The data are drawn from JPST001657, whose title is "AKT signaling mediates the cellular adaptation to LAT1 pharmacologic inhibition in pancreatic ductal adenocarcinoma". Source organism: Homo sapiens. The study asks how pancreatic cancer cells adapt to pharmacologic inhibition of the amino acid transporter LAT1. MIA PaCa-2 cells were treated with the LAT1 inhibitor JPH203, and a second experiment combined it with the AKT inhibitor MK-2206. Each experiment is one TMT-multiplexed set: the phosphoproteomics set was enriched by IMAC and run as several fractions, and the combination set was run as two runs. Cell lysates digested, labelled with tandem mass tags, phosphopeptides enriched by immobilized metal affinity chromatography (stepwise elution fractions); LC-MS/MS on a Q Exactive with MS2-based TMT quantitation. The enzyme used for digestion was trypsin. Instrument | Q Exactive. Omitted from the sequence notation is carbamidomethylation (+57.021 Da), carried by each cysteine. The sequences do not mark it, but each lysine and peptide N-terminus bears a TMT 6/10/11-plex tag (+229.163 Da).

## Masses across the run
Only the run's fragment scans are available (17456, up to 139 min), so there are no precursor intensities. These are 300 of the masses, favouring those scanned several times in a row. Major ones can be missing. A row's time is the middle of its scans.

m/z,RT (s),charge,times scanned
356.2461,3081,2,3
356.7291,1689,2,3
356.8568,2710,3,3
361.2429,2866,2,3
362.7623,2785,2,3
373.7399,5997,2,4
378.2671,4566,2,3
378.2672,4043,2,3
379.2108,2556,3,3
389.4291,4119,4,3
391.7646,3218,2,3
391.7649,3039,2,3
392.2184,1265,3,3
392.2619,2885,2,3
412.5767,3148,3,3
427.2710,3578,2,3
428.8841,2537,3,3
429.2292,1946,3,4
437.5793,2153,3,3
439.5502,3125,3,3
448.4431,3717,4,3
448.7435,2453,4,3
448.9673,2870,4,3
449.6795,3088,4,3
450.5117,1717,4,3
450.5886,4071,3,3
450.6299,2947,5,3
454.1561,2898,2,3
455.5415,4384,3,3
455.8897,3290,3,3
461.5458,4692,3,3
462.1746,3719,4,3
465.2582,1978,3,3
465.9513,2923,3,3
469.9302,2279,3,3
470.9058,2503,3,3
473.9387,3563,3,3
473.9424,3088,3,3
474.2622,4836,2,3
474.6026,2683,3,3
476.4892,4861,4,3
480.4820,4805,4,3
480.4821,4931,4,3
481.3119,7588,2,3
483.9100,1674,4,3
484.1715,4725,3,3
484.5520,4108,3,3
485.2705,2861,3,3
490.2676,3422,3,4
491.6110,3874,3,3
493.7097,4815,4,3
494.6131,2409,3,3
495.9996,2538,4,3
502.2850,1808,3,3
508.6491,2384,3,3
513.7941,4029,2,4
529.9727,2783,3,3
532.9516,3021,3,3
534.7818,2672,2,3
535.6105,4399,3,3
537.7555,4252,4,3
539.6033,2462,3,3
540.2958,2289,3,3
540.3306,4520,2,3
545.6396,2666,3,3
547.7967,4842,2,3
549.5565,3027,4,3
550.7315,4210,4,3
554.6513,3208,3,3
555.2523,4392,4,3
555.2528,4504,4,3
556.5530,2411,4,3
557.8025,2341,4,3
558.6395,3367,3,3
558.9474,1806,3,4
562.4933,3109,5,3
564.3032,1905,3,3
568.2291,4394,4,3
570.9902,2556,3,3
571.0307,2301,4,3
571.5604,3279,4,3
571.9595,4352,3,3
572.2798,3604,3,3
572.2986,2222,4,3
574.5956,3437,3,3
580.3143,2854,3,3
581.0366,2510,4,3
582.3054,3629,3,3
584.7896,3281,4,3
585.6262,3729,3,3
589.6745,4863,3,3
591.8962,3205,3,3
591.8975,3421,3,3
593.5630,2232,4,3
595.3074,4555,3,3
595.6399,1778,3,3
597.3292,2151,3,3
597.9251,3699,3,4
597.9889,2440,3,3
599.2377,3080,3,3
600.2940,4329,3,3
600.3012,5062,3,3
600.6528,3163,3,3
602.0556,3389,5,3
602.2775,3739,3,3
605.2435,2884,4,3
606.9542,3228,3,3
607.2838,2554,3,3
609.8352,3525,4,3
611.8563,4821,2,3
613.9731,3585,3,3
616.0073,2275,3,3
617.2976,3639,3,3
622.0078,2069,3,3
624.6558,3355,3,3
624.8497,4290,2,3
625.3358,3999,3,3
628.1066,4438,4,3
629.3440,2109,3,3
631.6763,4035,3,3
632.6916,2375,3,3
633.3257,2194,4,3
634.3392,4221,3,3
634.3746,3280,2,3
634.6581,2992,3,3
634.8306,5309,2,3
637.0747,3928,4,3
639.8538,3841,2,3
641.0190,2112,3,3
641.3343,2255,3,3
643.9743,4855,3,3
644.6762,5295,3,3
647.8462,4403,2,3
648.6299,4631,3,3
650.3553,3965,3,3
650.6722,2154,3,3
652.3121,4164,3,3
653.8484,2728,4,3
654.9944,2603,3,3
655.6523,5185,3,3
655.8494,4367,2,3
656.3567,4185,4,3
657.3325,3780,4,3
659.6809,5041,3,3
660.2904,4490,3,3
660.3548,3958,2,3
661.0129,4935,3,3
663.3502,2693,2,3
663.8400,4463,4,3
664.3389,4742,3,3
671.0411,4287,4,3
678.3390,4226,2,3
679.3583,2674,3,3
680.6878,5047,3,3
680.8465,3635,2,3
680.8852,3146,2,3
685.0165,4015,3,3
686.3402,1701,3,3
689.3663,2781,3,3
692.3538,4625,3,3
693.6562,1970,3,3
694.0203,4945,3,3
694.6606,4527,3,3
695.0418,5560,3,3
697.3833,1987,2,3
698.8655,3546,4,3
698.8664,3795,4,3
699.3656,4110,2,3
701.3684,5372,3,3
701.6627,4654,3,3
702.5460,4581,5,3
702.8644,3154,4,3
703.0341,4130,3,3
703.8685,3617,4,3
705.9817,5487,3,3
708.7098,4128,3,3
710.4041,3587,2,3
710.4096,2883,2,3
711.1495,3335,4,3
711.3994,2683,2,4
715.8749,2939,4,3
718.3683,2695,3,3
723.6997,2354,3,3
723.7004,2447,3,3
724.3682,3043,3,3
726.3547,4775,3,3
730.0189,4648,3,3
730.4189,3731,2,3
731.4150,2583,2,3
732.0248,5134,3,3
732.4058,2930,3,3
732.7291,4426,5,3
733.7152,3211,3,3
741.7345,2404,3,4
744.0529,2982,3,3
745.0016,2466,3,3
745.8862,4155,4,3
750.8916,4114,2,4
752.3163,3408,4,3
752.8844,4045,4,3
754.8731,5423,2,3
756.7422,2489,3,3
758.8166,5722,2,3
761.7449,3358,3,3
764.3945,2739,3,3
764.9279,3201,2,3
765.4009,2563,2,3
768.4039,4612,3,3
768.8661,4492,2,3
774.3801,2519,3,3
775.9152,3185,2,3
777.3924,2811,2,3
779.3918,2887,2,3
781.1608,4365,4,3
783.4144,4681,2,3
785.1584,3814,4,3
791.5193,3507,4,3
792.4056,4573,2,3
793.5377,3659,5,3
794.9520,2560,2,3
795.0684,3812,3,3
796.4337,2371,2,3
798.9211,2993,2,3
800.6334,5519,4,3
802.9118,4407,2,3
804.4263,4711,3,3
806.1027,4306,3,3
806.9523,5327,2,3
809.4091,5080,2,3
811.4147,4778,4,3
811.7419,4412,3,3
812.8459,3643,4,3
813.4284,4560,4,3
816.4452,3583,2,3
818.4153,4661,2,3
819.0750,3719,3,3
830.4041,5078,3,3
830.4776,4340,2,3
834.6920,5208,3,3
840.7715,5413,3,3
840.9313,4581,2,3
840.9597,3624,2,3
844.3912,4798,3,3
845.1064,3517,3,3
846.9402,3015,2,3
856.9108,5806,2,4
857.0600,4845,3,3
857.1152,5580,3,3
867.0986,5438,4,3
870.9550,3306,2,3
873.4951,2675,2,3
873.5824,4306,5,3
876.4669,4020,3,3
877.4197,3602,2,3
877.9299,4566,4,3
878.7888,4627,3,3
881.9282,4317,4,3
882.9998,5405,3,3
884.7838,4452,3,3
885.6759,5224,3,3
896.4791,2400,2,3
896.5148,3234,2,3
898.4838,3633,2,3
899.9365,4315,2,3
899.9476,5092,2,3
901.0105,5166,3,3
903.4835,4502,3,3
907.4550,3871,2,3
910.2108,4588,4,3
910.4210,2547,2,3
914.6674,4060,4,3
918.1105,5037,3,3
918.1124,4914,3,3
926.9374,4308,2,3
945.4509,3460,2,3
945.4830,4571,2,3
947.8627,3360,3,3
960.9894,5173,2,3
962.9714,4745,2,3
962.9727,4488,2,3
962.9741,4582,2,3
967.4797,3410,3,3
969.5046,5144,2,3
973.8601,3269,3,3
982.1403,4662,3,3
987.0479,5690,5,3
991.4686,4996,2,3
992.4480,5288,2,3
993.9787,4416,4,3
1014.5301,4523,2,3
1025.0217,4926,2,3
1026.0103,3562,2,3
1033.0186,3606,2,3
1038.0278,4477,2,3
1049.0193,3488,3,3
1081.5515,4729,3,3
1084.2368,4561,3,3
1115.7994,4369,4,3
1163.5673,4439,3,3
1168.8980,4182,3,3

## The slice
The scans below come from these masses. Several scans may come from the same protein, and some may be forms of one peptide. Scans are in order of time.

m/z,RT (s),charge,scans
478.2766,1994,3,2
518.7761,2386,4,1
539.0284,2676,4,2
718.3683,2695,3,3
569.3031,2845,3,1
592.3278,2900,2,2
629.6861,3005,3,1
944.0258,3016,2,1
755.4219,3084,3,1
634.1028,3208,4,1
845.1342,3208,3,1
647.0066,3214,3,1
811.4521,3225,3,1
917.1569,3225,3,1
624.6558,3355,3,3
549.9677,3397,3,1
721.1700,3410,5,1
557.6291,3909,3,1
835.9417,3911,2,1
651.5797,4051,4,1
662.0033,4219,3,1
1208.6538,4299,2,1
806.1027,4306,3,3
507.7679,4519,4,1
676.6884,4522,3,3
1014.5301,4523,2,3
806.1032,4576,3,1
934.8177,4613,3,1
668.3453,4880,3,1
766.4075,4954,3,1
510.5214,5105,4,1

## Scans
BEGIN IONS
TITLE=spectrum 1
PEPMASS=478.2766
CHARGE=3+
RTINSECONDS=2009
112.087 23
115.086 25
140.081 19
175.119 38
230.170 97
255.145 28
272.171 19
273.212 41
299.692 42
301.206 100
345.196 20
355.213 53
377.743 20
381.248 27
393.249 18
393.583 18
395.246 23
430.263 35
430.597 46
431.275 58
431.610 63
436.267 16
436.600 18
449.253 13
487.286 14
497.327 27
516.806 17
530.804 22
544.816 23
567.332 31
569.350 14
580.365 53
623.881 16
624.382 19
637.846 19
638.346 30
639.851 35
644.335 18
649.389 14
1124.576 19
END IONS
Leading candidate: DSKPSSTPR 99%
Protein: Nucleophosmin (NPM1, P06748)
Annotation:
175.119: y1
272.171: y2
644.335: y6
544.816: y8^2
345.196: b1
395.246: b3^2
487.286: b5^2
530.804: b6^2
255.145: y2-17
112.087: R-17 immonium
230.170: intact tag

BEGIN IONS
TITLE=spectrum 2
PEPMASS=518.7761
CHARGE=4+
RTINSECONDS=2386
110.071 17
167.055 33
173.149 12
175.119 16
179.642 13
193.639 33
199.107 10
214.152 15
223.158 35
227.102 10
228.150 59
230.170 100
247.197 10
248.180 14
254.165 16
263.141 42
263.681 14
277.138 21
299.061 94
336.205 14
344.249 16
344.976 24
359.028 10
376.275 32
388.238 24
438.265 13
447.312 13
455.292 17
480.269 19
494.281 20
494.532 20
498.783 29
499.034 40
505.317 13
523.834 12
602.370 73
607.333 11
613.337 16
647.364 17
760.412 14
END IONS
Leading candidate: RS[Phospho]PESCSKPEK 99%
Protein: Protein ENL (MLLT1, Q03111)
Annotation:
376.275: y1
505.317: y2
602.370: y3
523.834: y5^2
647.364: y7^2
760.412: y9^2
193.639: b1^2
277.138: b2^2
455.292: b2-98
228.150: b2-98^2
494.281: p-98^4
230.170: intact tag
494.532: p-98^4 isotope

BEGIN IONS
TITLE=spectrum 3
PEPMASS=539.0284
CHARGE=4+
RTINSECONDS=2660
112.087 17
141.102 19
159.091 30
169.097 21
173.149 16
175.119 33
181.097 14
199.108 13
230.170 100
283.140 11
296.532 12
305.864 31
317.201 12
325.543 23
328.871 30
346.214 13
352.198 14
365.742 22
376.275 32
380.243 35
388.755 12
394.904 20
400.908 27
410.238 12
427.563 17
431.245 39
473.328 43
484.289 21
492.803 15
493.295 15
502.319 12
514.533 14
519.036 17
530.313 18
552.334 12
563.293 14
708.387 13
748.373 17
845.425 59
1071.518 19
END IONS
Leading candidate: KGDRS[Phospho]PEPGQTWTR 99%
Protein: Neuroblast differentiation-associated protein AHNAK (AHNAK, Q09666)
Annotation:
175.119: y1
563.293: y4
748.373: y6
845.425: y7
1071.518: y9
380.243: b3^2
305.864: b4^3
492.803: b5-98^2
514.533: p-98^4
283.140: PGQ internal
112.087: R-17 immonium
159.091: W immonium
230.170: intact tag

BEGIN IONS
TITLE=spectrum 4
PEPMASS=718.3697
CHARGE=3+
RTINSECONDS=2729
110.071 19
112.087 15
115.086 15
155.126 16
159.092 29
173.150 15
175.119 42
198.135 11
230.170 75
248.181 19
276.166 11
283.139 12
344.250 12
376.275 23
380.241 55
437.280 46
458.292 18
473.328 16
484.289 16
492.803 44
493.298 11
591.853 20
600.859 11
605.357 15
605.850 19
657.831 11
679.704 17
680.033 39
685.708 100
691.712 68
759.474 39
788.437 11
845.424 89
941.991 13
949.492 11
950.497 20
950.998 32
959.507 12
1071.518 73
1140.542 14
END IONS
The same neutral mass as scan 3, at another charge. Recurring here: that scan's b3^2, y1, y7 and y9.
Leading candidate: KGDRS[Phospho]PEPGQTWTR 90%
Protein: Neuroblast differentiation-associated protein AHNAK (AHNAK, Q09666)
Annotation:
175.119: y1
276.166: y2
845.424: y7
1071.518: y9
759.474: b3
380.241: b3^2
458.292: b4^2
1140.542: y10-98
492.803: b5-98^2
605.850: b7-98^2
685.708: p-98^3
283.139: PGQ internal
112.087: R-17 immonium
159.092: W immonium
230.170: intact tag

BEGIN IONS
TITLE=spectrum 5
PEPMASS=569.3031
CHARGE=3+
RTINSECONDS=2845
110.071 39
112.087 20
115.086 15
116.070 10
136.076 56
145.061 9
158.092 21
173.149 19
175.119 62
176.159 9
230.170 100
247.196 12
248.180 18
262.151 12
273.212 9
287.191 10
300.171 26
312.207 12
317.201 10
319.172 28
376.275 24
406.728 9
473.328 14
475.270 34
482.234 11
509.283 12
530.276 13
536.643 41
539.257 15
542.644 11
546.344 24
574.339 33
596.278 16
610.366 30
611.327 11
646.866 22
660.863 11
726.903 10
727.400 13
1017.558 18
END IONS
Leading candidate: TSGVPGNRPGS[Phospho]VIR 90%
Protein: C-Jun-amino-terminal kinase-interacting protein 4 (SPAG9, O60271)
Annotation:
175.119: y1
475.270: b3
574.339: b4
158.092: y1-17
610.366: y6-98
611.327: b11-98^2
660.863: b12-98^2
546.344: a4
536.643: p-98^3
112.087: R-17 immonium
230.170: intact tag

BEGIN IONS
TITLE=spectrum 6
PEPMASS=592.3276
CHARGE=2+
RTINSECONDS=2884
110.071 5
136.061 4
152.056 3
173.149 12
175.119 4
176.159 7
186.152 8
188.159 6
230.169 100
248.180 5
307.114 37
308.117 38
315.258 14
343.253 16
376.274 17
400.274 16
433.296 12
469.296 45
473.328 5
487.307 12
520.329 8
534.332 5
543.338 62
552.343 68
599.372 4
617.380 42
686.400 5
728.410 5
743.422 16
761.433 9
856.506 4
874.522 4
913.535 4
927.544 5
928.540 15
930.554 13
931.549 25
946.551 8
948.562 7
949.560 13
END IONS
Leading candidate: LGS[Phospho]PSGK 99%
Protein: Neuroblast differentiation-associated protein AHNAK (AHNAK, Q09666)
Annotation:
376.274: y1
433.296: y2
520.329: y3
617.380: y4
343.253: b1
400.274: b2
599.372: y4-18
686.400: y5-98
743.422: y6-98
469.296: b3-98
315.258: a1
543.338: p-98^2
230.169: intact tag

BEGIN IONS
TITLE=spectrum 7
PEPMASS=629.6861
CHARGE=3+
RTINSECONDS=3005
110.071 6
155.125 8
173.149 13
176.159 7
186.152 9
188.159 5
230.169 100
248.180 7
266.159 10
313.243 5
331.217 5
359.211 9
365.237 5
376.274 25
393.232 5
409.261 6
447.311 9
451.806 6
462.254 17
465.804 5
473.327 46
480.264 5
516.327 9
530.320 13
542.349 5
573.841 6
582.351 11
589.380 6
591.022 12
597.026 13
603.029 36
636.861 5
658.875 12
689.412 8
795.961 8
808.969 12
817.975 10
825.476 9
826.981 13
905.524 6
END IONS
Leading candidate: ETKLESTS[Phospho]PK 90% / ETKLEST[Phospho]SPK 5%
Localization is not certain.
Protein: Protein ENL (MLLT1, Q03111)
Annotation, taking the likeliest candidate:
376.274: y1
473.327: y2
359.211: b1
409.261: b3^2
465.804: b4^2
530.320: b5^2
573.841: b6^2
542.349: y3-98
658.875: b8-98^2
331.217: a1
597.026: p-98^3
230.169: intact tag

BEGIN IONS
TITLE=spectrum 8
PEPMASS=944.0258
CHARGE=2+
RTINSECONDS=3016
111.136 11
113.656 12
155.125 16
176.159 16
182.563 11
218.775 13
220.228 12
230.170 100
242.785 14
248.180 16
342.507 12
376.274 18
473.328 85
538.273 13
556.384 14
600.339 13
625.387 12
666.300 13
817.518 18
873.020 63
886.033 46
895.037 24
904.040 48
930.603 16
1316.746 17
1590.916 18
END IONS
Leading candidate: ETKLESTS[Phospho]PK 75% / ETKLES[Phospho]TSPK 10% / another sequence or form 15%
Localization is not certain.
Protein: Protein ENL (MLLT1, Q03111)
Annotation, taking the likeliest candidate:
376.274: y1
473.328: y2
817.518: b3
930.603: b4
1316.746: b8-98
895.037: p-98^2
230.170: intact tag

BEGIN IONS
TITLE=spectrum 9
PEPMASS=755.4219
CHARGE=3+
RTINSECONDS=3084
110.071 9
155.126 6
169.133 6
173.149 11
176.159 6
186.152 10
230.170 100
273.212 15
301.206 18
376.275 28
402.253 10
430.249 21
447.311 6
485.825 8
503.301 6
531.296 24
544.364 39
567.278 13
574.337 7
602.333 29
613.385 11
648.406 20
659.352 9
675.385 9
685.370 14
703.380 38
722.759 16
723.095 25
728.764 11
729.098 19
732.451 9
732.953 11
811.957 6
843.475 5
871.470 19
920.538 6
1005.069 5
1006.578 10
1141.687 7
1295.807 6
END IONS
Leading candidate: AETATPAPVEKS[Phospho]PAK 99%
Protein: Histone H1.5 (H1-5, P16401)
Annotation:
376.275: y1
447.311: y2
544.364: y3
301.206: b1
430.249: b2
531.296: b3
602.333: b4
703.380: b5
871.470: b7
613.385: y4-98
485.825: y5-98^2
1295.807: y8-98
648.406: y8-98^2
732.451: y10-98^2
685.370: b5-18
811.957: b12-98^2
273.212: a1
402.253: a2
503.301: a3
574.337: a4
675.385: a5
843.475: a7
722.759: p-98^3
230.170: intact tag
723.095: p-98^3 isotope
732.953: y10-98^2 isotope

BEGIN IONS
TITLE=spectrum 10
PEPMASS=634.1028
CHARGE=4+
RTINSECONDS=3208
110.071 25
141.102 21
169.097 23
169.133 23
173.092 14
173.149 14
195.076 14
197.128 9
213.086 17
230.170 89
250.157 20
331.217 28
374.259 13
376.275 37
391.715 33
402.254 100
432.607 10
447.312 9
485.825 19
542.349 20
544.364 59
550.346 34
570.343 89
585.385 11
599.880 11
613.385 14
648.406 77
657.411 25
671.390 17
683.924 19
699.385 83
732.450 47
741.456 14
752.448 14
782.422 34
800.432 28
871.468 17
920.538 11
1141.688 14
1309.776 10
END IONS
Relative to scan 9, the neutral mass is about 269.14 Da heavier. Recurring here: scan 9's y1, y2 and y3. Shifted by that mass: that scan's b1 to 570.343 (b4 here), b2 to 699.385 (b5 here), b3 to 800.432 (b6 here), b4 to 871.468 (b7 here).
Leading candidate: TAPAETATPAPVEKS[Phospho]PAK 99%
Protein: Histone H1.5 (H1-5, P16401)
Annotation:
376.275: y1
447.312: y2
544.364: y3
331.217: b1
402.254: b2
570.343: b4
699.385: b5
800.432: b6
871.468: b7
613.385: y4-98
485.825: y5-98^2
550.346: y6-98^2
599.880: y7-98^2
648.406: y8-98^2
683.924: y9-98^2
732.450: y10-98^2
782.422: b6-18
374.259: a2
542.349: a4
671.390: a5
141.102: AP-28 internal
169.097: AP internal
169.133: PV-28 internal
173.092: TA internal
197.128: PV internal
230.170: intact tag

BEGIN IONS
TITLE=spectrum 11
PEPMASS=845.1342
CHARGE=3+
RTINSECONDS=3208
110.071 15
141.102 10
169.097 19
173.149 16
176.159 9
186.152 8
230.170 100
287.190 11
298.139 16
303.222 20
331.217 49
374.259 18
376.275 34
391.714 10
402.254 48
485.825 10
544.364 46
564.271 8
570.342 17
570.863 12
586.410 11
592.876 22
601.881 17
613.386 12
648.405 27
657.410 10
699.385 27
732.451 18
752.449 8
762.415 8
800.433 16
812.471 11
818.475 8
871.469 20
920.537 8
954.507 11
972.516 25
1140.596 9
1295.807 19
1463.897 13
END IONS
The same neutral mass as scan 10, in a different charge state and at about the same time. Shared peaks include that scan's b1, b2, b4, b5, b6, b7, y1 and y3.
Leading candidate: TAPAETATPAPVEKS[Phospho]PAK 99%
Protein: Histone H1.5 (H1-5, P16401)
Annotation:
376.275: y1
544.364: y3
331.217: b1
402.254: b2
570.342: b4
699.385: b5
800.433: b6
871.469: b7
972.516: b8
1140.596: b10
613.386: y4-98
485.825: y5-98^2
1295.807: y8-98
648.405: y8-98^2
1463.897: y10-98
732.451: y10-98^2
954.507: b8-18
303.222: a1
374.259: a2
812.471: p-98^3
141.102: AP-28 internal
169.097: AP internal
298.139: PAE internal
230.170: intact tag

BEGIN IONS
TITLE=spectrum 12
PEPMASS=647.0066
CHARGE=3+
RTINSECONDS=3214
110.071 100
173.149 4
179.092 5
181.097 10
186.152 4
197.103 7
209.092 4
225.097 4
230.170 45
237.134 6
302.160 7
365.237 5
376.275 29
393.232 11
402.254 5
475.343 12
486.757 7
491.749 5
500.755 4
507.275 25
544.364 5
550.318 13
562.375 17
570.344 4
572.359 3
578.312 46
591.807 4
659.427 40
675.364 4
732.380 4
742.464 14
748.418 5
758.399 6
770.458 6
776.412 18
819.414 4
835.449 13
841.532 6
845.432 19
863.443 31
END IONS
Leading candidate: YNAPTSHVT[Phospho]PSVK 99%
Protein: C-Jun-amino-terminal kinase-interacting protein 4 (SPAG9, O60271)
Annotation:
376.275: y1
475.343: y2
562.375: y3
659.427: y4
393.232: b1
507.275: b2
578.312: b3
675.364: b4
776.412: b5
863.443: b6
500.755: b7^2
544.364: y3-18
742.464: y5-98
841.532: y6-98
758.399: b5-18
845.432: b6-18
491.749: b7-18^2
591.807: b9-98^2
365.237: a1
550.318: a3
748.418: a5
835.449: a6
197.103: SH-28 internal
225.097: SH internal
237.134: HV internal
110.071: H immonium
230.170: intact tag

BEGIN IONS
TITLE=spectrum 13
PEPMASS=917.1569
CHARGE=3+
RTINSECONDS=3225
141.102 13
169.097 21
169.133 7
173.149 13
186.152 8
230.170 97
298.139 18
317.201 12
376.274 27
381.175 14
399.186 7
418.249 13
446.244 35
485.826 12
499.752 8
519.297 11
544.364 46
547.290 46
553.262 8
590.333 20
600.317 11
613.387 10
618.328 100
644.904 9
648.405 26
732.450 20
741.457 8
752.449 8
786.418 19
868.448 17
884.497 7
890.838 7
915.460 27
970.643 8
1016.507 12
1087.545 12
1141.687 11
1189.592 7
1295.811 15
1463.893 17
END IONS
Against scan 10, the neutral mass is about 216.07 Da heavier. Shared peaks include that scan's y1 and y3. Shifted by that mass: scan 10's b1 to 547.290 (b3 here), b2 to 618.328 (b4 here), b4 to 786.418 (b6 here), b5 to 915.460 (b7 here), b6 to 1016.507 (b8 here).
Leading candidate: SETAPAETATPAPVEKS[Phospho]PAK 99%
Protein: Histone H1.5 (H1-5, P16401)
Annotation:
376.274: y1
544.364: y3
317.201: b1
446.244: b2
547.290: b3
618.328: b4
786.418: b6
915.460: b7
1016.507: b8
1087.545: b9
613.387: y4-98
970.643: y5-98
485.826: y5-98^2
590.333: y6-18^2
1295.811: y8-98
648.405: y8-98^2
1463.893: y10-98
732.450: y10-98^2
600.317: b4-18
418.249: a2
519.297: a3
884.497: p-98^3
141.102: AP-28 internal
169.097: AP internal
298.139: PAE internal
399.186: ETAP internal
230.170: intact tag

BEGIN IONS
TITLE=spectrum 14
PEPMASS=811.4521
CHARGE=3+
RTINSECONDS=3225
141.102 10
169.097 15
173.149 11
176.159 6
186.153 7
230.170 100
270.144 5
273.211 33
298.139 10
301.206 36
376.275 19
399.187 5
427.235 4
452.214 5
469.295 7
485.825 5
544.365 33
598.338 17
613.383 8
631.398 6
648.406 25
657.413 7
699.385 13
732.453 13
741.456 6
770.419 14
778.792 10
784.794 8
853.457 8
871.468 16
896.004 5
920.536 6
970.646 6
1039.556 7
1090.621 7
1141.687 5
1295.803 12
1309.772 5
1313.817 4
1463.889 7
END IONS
Compared with scan 11, this peptide measures about 101.05 Da lighter. Recurring here: scan 11's y1 and y3. Moved by the same mass: that scan's b2 to 301.206 (b1 here), b4 to 469.295 (b3 here), b5 to 598.338 (b4 here), b6 to 699.385 (b5 here), b7 to 770.419 (b6 here).
Leading candidate: APAETATPAPVEKS[Phospho]PAK 99%
Protein: Histone H1.5 (H1-5, P16401)
Annotation:
376.275: y1
544.365: y3
301.206: b1
469.295: b3
598.338: b4
699.385: b5
770.419: b6
871.468: b7
1039.556: b9
613.383: y4-98
970.646: y5-98
485.825: y5-98^2
1295.803: y8-98
648.406: y8-98^2
1463.889: y10-98
732.453: y10-98^2
853.457: b7-18
896.004: b14-98^2
273.211: a1
778.792: p-98^3
141.102: PA-28 internal
169.097: PA internal
270.144: ATP internal
298.139: PAE internal
399.187: PAET internal
230.170: intact tag

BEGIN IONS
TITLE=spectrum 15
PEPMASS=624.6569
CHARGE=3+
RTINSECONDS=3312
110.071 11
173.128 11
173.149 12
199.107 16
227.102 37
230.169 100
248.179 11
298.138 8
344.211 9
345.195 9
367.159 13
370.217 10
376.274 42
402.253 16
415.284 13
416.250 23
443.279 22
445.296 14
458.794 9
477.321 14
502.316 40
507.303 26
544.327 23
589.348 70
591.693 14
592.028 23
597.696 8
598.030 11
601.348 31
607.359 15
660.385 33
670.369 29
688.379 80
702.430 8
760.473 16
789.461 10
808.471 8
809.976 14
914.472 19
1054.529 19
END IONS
Leading candidate: GGVTGSPEASISGS[Phospho]K 98%
Protein: Neuroblast differentiation-associated protein AHNAK (AHNAK, Q09666)
Annotation:
376.274: y1
344.211: b2
443.279: b3
544.327: b4
601.348: b5
688.379: b6
914.472: b8
445.296: y2-98
502.316: y3-98
589.348: y4-98
702.430: y5-98
789.461: y6-98
670.369: b6-18
1054.529: b10-18
415.284: a3
660.385: a6
199.107: PE-28 internal
227.102: PE internal
298.138: PEA internal
230.169: intact tag

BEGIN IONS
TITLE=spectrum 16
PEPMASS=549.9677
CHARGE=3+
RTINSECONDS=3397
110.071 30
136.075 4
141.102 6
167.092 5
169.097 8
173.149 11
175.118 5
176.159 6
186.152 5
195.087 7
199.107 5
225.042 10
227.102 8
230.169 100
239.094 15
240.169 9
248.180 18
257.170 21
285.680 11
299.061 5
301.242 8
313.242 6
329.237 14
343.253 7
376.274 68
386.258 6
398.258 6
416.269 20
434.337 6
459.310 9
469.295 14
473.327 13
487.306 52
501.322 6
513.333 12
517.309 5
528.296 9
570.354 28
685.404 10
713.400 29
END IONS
Leading candidate: VSAPEVS[Phospho]VGHK 99%
Protein: Neuroblast differentiation-associated protein AHNAK (AHNAK, Q09666)
Annotation:
376.274: y1
513.333: y2
257.170: y2^2
570.354: y3
285.680: y3^2
329.237: b1
416.269: b2
487.306: b3
713.400: b5
398.258: b2-18
469.295: b3-18
301.242: a1
459.310: a3
685.404: a5
517.309: p-98^3
141.102: AP-28 internal
167.092: GH-28 internal
169.097: AP internal
195.087: GH internal
199.107: PE-28 internal
227.102: PE internal
110.071: H immonium
230.169: intact tag

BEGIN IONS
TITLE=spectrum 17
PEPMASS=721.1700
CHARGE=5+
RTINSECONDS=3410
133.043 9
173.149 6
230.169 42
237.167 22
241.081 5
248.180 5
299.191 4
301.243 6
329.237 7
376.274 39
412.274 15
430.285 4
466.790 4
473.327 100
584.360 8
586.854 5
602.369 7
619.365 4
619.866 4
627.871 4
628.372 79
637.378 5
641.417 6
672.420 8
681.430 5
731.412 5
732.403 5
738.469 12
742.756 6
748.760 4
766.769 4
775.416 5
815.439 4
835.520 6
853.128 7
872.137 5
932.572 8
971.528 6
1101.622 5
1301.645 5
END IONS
Leading candidate: VTQQEKTPPPRPS[Phospho]PLEAGSDGCEEPK 45% / VTQQEKT[Phospho]PPPRPSPLEAGSDGCEEPK 35% / VTQQEKTPPPRPSPLEAGS[Phospho]DGCEEPK 10%
Localization is not certain.
Protein: Spindlin interactor and repressor of chromatin-binding protein (SPINDOC, Q9BUA3)
Annotation, taking the likeliest candidate:
376.274: y1
473.327: y2
237.167: y2^2
602.369: y3
731.412: y4
329.237: b1
430.285: b2
815.439: b5
586.854: b6^2
637.378: b7^2
732.403: b15^3
775.416: b16^3
584.360: y3-18
412.274: b2-18
628.372: b7-18^2
301.243: a1
133.043: C(cam) immonium
230.169: intact tag

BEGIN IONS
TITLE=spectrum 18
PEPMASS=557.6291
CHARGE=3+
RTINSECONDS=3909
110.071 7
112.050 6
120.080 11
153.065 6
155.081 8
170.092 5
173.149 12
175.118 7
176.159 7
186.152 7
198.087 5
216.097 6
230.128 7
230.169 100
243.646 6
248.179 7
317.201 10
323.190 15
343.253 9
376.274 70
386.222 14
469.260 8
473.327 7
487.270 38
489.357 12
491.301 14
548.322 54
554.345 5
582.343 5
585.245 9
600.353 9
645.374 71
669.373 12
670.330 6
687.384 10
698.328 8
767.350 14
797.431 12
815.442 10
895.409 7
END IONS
Leading candidate: SS[Phospho]TLSQLPGDK 85% / SST[Phospho]LSQLPGDK 10%
Localization is not certain.
Protein: C-Jun-amino-terminal kinase-interacting protein 4 (SPAG9, O60271)
Annotation, taking the likeliest candidate:
376.274: y1
491.301: y2
548.322: y3
645.374: y4
323.190: y4^2
317.201: b1
585.245: b3
698.328: b4
386.222: b2-98
600.353: b4-98
687.384: b5-98
767.350: b5-18
815.442: b6-98
895.409: b6-18
670.330: a4
155.081: PG internal
198.087: SQ-18 internal
216.097: SQ internal
230.169: intact tag

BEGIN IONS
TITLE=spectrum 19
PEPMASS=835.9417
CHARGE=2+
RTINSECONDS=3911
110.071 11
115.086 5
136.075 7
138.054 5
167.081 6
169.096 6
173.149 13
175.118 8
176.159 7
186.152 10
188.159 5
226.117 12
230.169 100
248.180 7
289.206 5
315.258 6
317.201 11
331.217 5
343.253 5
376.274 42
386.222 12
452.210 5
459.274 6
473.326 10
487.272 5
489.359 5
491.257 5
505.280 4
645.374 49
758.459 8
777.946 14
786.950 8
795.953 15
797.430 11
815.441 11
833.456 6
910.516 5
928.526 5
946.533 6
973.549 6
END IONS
The same neutral mass as scan 18, in a different charge state and at about the same time. A modification may sit on another residue here, which would move the fragments between the two sites. Shared peaks include that scan's b1, y1 and y4.
Leading candidate: SSTLS[Phospho]QLPGDK 85% / SS[Phospho]TLSQLPGDK 10%
Localization is not certain.
Protein: C-Jun-amino-terminal kinase-interacting protein 4 (SPAG9, O60271)
Annotation, taking the likeliest candidate:
376.274: y1
645.374: y4
758.459: y5
317.201: b1
505.280: b3
386.222: b2-18
487.272: b3-18
815.441: b6-98
928.526: b7-98
289.206: a1
786.950: p-98^2
230.169: intact tag

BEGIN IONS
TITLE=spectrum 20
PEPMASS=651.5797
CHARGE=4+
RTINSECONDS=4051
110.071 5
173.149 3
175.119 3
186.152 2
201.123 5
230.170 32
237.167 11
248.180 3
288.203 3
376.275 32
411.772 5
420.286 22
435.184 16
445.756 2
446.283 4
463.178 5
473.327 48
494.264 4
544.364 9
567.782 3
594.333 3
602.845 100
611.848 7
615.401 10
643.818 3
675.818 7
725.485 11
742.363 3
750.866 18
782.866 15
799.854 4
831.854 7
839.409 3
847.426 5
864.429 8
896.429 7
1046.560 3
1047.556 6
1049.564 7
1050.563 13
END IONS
Leading candidate: TGTCRIS[Phospho]M[Oxidation]SEVDLNVAAPK 55% / T[Phospho]GTCRISM[Oxidation]SEVDLNVAAPK 25% / TGT[Phospho]CRISM[Oxidation]SEVDLNVAAPK 20%
Localization is not certain.
Protein: Neuroblast differentiation-associated protein AHNAK (AHNAK, Q09666)
Annotation, taking the likeliest candidate:
376.275: y1
473.327: y2
237.167: y2^2
544.364: y3
615.401: y4
831.854: b12^2
494.264: b7-98^2
567.782: b8-98^2
675.818: b10-98^2
782.866: b12-98^2
839.409: b13-98^2
896.429: b14-98^2
230.170: intact tag

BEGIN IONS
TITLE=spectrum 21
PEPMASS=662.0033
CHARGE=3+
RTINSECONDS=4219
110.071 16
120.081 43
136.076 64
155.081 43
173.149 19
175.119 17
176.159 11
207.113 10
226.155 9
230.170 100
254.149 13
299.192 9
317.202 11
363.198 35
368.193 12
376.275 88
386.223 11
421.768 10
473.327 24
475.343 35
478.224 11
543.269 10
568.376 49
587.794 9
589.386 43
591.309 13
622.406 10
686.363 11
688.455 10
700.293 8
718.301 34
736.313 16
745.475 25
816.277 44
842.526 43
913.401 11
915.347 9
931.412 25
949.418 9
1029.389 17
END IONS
Leading candidate: SS[Phospho]GCDVNLPGVNVK 90% / S[Phospho]SGCDVNLPGVNVK 5%
Localization is not certain.
Protein: Neuroblast differentiation-associated protein AHNAK (AHNAK, Q09666)
Annotation, taking the likeliest candidate:
376.275: y1
475.343: y2
589.386: y3
688.455: y4
745.475: y5
842.526: y6
421.768: y6^2
317.202: b1
816.277: b5
915.347: b6
1029.389: b7
386.223: b2-98
718.301: b5-98
931.412: b7-98
155.081: PG internal
254.149: PGV internal
368.193: PGVN internal
230.170: intact tag

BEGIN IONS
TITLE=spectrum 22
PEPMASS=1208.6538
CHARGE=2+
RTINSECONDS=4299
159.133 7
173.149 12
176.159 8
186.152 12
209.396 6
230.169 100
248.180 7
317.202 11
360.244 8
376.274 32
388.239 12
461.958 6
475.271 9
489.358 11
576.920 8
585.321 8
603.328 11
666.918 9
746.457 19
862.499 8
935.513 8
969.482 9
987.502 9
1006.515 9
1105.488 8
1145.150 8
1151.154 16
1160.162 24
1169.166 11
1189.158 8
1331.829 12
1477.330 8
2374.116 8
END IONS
Leading candidate: SASQS[Phospho]SLDKLDQELK 65% / SASQSS[Phospho]LDKLDQELK 35%
Localization is not certain.
Protein: C-Jun-amino-terminal kinase-interacting protein 4 (SPAG9, O60271)
Annotation, taking the likeliest candidate:
376.274: y1
489.358: y2
746.457: y4
1331.829: y7
317.202: b1
388.239: b2
475.271: b3
603.328: b4
1006.515: y13-17^2
585.321: b4-18
987.502: b8-98
360.244: a2
230.169: intact tag

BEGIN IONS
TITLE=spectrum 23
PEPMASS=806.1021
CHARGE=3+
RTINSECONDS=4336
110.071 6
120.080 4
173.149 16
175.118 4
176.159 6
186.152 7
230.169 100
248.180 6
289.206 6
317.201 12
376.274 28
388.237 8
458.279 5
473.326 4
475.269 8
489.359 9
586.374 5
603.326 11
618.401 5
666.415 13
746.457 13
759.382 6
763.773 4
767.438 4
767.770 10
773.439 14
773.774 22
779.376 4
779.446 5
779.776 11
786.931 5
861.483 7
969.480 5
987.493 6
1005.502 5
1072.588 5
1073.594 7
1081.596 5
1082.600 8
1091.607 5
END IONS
Leading candidate: SASQS[Phospho]SLDKLDQELK 50% / SASQSS[Phospho]LDKLDQELK 45%
Localization is not certain.
Protein: C-Jun-amino-terminal kinase-interacting protein 4 (SPAG9, O60271)
Annotation, taking the likeliest candidate:
376.274: y1
489.359: y2
618.401: y3
746.457: y4
861.483: y5
666.415: y7^2
317.201: b1
388.237: b2
475.269: b3
603.326: b4
759.382: b6-98
987.493: b8-98
786.931: b11-98^2
289.206: a1
773.439: p-98^3
586.374: LDK internal
230.169: intact tag
773.774: p-98^3 isotope

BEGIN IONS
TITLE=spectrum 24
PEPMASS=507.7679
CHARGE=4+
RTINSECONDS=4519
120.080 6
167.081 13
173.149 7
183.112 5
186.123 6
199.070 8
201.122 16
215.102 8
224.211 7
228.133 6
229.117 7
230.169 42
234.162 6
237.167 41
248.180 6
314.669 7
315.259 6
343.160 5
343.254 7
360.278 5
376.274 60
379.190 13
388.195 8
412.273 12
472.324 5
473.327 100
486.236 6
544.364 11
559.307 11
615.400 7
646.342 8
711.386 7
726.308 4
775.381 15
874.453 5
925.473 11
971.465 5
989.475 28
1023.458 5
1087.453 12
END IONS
Leading candidate: IS[Phospho]M[Oxidation]SEVDLNVAAPK 95%
Protein: Neuroblast differentiation-associated protein AHNAK (AHNAK, Q09666)
Annotation:
376.274: y1
473.327: y2
237.167: y2^2
544.364: y3
615.400: y4
343.254: b1
1087.453: b7
412.273: b2-98
559.307: b3-98
646.342: b4-98
726.308: b4-18
775.381: b5-98
874.453: b6-98
989.475: b7-98
1023.458: b7-64
315.259: a1
201.122: EV-28 internal
215.102: VD internal
228.133: LN internal
229.117: EV internal
343.160: DLN internal
230.169: intact tag

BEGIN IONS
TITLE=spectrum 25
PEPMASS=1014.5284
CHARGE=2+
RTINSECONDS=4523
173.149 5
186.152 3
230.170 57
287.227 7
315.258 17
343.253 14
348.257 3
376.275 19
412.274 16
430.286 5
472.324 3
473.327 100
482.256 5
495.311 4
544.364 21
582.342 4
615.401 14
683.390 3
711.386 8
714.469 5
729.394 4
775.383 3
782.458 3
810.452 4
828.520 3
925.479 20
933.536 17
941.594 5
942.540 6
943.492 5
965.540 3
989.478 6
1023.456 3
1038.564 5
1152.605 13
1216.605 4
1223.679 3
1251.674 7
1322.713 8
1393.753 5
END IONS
Same neutral mass as scan 24, at another charge and at about the same time. A modification may sit on another residue here, which would move the fragments between the two sites. Recurring here: scan 24's b1, y1, y2, y3 and y4.
Leading candidate: ISM[Oxidation]S[Phospho]EVDLNVAAPK 85% / IS[Phospho]M[Oxidation]SEVDLNVAAPK 15%
Localization is not certain.
Protein: Neuroblast differentiation-associated protein AHNAK (AHNAK, Q09666)
Annotation, taking the likeliest candidate:
376.275: y1
473.327: y2
544.364: y3
615.401: y4
714.469: y5
941.594: y7
343.253: b1
430.286: b2
412.274: b2-18
775.383: b5-98
989.478: b7-98
1023.456: b7-64
1216.605: b9-98
315.258: a1
965.540: p-98^2
230.170: intact tag

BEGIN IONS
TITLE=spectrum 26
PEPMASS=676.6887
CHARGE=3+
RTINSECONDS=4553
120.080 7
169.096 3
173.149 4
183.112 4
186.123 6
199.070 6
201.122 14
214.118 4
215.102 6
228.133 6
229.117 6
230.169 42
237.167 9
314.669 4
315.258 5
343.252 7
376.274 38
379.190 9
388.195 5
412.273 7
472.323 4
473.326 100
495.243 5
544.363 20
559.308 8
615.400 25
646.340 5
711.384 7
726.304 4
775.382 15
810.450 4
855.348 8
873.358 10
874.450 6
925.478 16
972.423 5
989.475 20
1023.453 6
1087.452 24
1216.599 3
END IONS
Same neutral mass as scan 24, at another charge. Recurring here: scan 24's b1, b7, y1, y2, y2^2, y3 and y4.
Leading candidate: IS[Phospho]M[Oxidation]SEVDLNVAAPK 98%
Protein: Neuroblast differentiation-associated protein AHNAK (AHNAK, Q09666)
Annotation:
376.274: y1
473.326: y2
237.167: y2^2
544.363: y3
615.400: y4
343.252: b1
873.358: b5
972.423: b6
1087.452: b7
412.273: b2-98
559.308: b3-98
646.340: b4-98
726.304: b4-18
775.382: b5-98
855.348: b5-18
874.450: b6-98
989.475: b7-98
1023.453: b7-64
1216.599: b9-98
315.258: a1
169.096: AP internal
186.123: NV-28 internal
201.122: EV-28 internal
214.118: NV internal
215.102: VD internal
228.133: LN internal
229.117: EV internal
230.169: intact tag

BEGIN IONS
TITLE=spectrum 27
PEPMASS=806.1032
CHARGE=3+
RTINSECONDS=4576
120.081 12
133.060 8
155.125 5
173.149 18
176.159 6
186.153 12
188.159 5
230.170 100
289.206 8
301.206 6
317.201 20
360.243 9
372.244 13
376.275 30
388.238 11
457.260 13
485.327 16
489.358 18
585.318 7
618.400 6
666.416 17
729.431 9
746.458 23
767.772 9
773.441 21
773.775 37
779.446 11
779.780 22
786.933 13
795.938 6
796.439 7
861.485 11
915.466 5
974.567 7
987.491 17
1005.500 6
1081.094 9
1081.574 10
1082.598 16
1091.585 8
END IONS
Leading candidate: SAS[Phospho]QSSLDKLDQELK 80% / SASQS[Phospho]SLDKLDQELK 10% / SASQSS[Phospho]LDKLDQELK 5%
Localization is not certain.
Protein: C-Jun-amino-terminal kinase-interacting protein 4 (SPAG9, O60271)
Annotation, taking the likeliest candidate:
376.275: y1
489.358: y2
618.400: y3
746.458: y4
861.485: y5
974.567: y6
666.416: y7^2
317.201: b1
388.238: b2
729.431: y4-17
457.260: b3-98
585.318: b4-98
987.491: b8-98
786.933: b11-98^2
289.206: a1
360.243: a2
773.441: p-98^3
230.170: intact tag
773.775: p-98^3 isotope

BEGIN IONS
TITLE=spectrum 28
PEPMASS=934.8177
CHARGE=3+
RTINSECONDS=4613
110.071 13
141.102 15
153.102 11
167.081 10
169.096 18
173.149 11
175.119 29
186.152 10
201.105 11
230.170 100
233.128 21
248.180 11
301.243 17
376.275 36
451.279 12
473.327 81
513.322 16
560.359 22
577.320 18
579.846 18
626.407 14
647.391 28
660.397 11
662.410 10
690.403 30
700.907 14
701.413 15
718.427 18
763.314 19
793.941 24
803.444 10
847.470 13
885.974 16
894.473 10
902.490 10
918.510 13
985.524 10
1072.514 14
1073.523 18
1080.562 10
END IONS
Leading candidate: SSKAS[Phospho]LGSLEGEAEAEASSPK 45% / S[Phospho]SKASLGSLEGEAEAEASSPK 25% / SS[Phospho]KASLGSLEGEAEAEASSPK 25%
Localization is not certain.
Protein: Neuroblast differentiation-associated protein AHNAK (AHNAK, Q09666)
Annotation, taking the likeliest candidate:
376.275: y1
473.327: y2
560.359: y3
647.391: y4
718.427: y5
847.470: y6
918.510: y7
451.279: b5-98^2
579.846: b8-98^2
700.907: b10-98^2
793.941: b12-98^2
230.170: intact tag
701.413: b10-98^2 isotope

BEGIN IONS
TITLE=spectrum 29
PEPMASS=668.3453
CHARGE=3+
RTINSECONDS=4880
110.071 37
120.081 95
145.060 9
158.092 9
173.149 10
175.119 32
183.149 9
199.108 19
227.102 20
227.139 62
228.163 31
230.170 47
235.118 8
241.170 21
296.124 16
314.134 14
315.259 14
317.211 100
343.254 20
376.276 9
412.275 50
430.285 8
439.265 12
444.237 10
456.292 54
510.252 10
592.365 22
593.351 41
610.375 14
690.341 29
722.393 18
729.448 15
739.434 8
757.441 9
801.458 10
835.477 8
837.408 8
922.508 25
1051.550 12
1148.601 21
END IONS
Leading candidate: LS[Phospho]PTFPESIEHPLAR 99%
Protein: RNA-binding E3 ubiquitin-protein ligase MEX3C (MEX3C, Q5U5Q3)
Annotation:
175.119: y1
456.292: y4
593.351: y5
722.393: y6
835.477: y7
922.508: y8
1051.550: y9
1148.601: y10
343.254: b1
510.252: b2
158.092: y1-17
439.265: y4-17
412.275: b2-98
610.375: b4-98
690.341: b4-18
757.441: b5-98
837.408: b5-18
315.259: a1
199.108: PT internal
227.102: PE internal
235.118: HP internal
296.124: PES-18 internal
314.134: PES internal
110.071: H immonium
120.081: F immonium
230.170: intact tag

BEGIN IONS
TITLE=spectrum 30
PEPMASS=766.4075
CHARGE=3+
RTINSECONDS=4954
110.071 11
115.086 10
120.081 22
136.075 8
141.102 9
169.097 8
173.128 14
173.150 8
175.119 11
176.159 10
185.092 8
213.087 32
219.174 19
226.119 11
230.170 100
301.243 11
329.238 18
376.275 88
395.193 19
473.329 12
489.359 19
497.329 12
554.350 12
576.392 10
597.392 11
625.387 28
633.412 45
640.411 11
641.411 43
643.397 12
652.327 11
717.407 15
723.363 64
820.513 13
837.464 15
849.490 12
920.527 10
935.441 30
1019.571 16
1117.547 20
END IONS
Leading candidate: VS[Phospho]VGAPDLSLEASEGSIK 99%
Protein: Neuroblast differentiation-associated protein AHNAK (AHNAK, Q09666)
Annotation:
376.275: y1
489.359: y2
576.392: y3
633.412: y4
849.490: y6
920.527: y7
329.238: b1
652.327: b4
723.363: b5
935.441: b7
497.329: b3-98
554.350: b4-98
625.387: b5-98
837.464: b7-98
1117.547: b9-18
301.243: a1
141.102: AP-28 internal
169.097: AP internal
185.092: PD-28 internal
213.087: PD internal
226.119: GAP internal
230.170: intact tag

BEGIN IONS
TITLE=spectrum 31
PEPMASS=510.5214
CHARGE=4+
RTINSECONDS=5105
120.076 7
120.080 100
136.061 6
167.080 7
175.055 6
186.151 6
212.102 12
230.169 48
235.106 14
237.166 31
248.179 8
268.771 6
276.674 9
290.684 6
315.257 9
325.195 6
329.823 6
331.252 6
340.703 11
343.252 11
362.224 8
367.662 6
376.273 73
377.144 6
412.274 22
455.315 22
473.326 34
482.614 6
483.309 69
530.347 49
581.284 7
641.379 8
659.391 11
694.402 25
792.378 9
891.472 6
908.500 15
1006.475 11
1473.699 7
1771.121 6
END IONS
Leading candidate: IS[Phospho]APNVDFNLEGPK 99%
Protein: Neuroblast differentiation-associated protein AHNAK (AHNAK, Q09666)
Annotation:
376.273: y1
473.326: y2
237.166: y2^2
530.347: y3
659.391: y4
343.252: b1
581.284: b3
792.378: b5
1006.475: b7
455.315: y2-18
641.379: y4-18
412.274: b2-98
483.309: b3-98
694.402: b5-98
908.500: b7-98
315.257: a1
212.102: PN internal
377.144: DFN internal
120.080: F immonium
230.169: intact tag

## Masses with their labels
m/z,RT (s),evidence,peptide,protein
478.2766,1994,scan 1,DSKPSSTPR,NPM1
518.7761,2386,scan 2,RS[Phospho]PESCSKPEK,MLLT1
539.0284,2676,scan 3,KGDRS[Phospho]PEPGQTWTR,AHNAK
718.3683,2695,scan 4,KGDRS[Phospho]PEPGQTWTR,AHNAK
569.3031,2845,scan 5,TSGVPGNRPGS[Phospho]VIR,SPAG9
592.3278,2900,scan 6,LGS[Phospho]PSGK,AHNAK
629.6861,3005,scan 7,ETKLESTS[Phospho]PK (site uncertain),MLLT1
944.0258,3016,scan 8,ETKLESTS[Phospho]PK (site uncertain),MLLT1
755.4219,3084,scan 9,AETATPAPVEKS[Phospho]PAK,H1-5
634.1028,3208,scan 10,TAPAETATPAPVEKS[Phospho]PAK,H1-5
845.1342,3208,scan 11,TAPAETATPAPVEKS[Phospho]PAK,H1-5
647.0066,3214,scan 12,YNAPTSHVT[Phospho]PSVK,SPAG9
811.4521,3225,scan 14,APAETATPAPVEKS[Phospho]PAK,H1-5
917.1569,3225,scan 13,SETAPAETATPAPVEKS[Phospho]PAK,H1-5
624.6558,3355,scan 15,GGVTGSPEASISGS[Phospho]K,AHNAK
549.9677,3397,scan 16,VSAPEVS[Phospho]VGHK,AHNAK
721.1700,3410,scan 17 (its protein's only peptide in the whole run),VTQQEKTPPPRPS[Phospho]PLEAGSDGCEEPK (site uncertain),SPINDOC (rests on one peptide)
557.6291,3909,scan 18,SS[Phospho]TLSQLPGDK (site uncertain),SPAG9
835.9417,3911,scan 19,SSTLS[Phospho]QLPGDK (site uncertain),SPAG9
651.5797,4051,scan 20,TGTCRIS[Phospho]M[Oxidation]SEVDLNVAAPK (site uncertain),AHNAK
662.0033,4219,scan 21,SS[Phospho]GCDVNLPGVNVK (site uncertain),AHNAK
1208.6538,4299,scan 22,SASQS[Phospho]SLDKLDQELK (site uncertain),SPAG9
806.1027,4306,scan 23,SASQS[Phospho]SLDKLDQELK (site uncertain),SPAG9
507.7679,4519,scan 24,IS[Phospho]M[Oxidation]SEVDLNVAAPK,AHNAK
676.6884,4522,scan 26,IS[Phospho]M[Oxidation]SEVDLNVAAPK,AHNAK
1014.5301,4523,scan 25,ISM[Oxidation]S[Phospho]EVDLNVAAPK (site uncertain),AHNAK
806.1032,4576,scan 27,SAS[Phospho]QSSLDKLDQELK (site uncertain),SPAG9
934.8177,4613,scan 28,SSKAS[Phospho]LGSLEGEAEAEASSPK (site uncertain),AHNAK
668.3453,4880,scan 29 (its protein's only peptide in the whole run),LS[Phospho]PTFPESIEHPLAR,MEX3C (rests on one peptide)
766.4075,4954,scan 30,VS[Phospho]VGAPDLSLEASEGSIK,AHNAK
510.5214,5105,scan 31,IS[Phospho]APNVDFNLEGPK,AHNAK

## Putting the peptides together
- Scans 2, 7 and 8: 2 peptides of Protein ENL (MLLT1, Q03111). These scans cover residues 260-269 and 474-484 of its 559 residues.
- Scans 3, 4, 6, 15, 16, 20, 21, 24, 25, 26, 28, 30 and 31: 10 peptides of Neuroblast differentiation-associated protein AHNAK (AHNAK, Q09666). These scans cover residues 89-102, 331-341, 557-582, 5385-5402, 5447-5460, 5499-5512, 5726-5740 and 5745-5765 of its 5890 residues.
- Scans 5, 12, 18, 19, 22, 23 and 27: 4 peptides of C-Jun-amino-terminal kinase-interacting protein 4 (SPAG9, O60271). These scans cover residues 578-590, 593-603, 728-742 and 1178-1191 of its 1321 residues.
- Scans 9, 10, 11, 13 and 14: 4 peptides of Histone H1.5 (H1-5, P16401). These scans cover residues 2-21 of its 226 residues.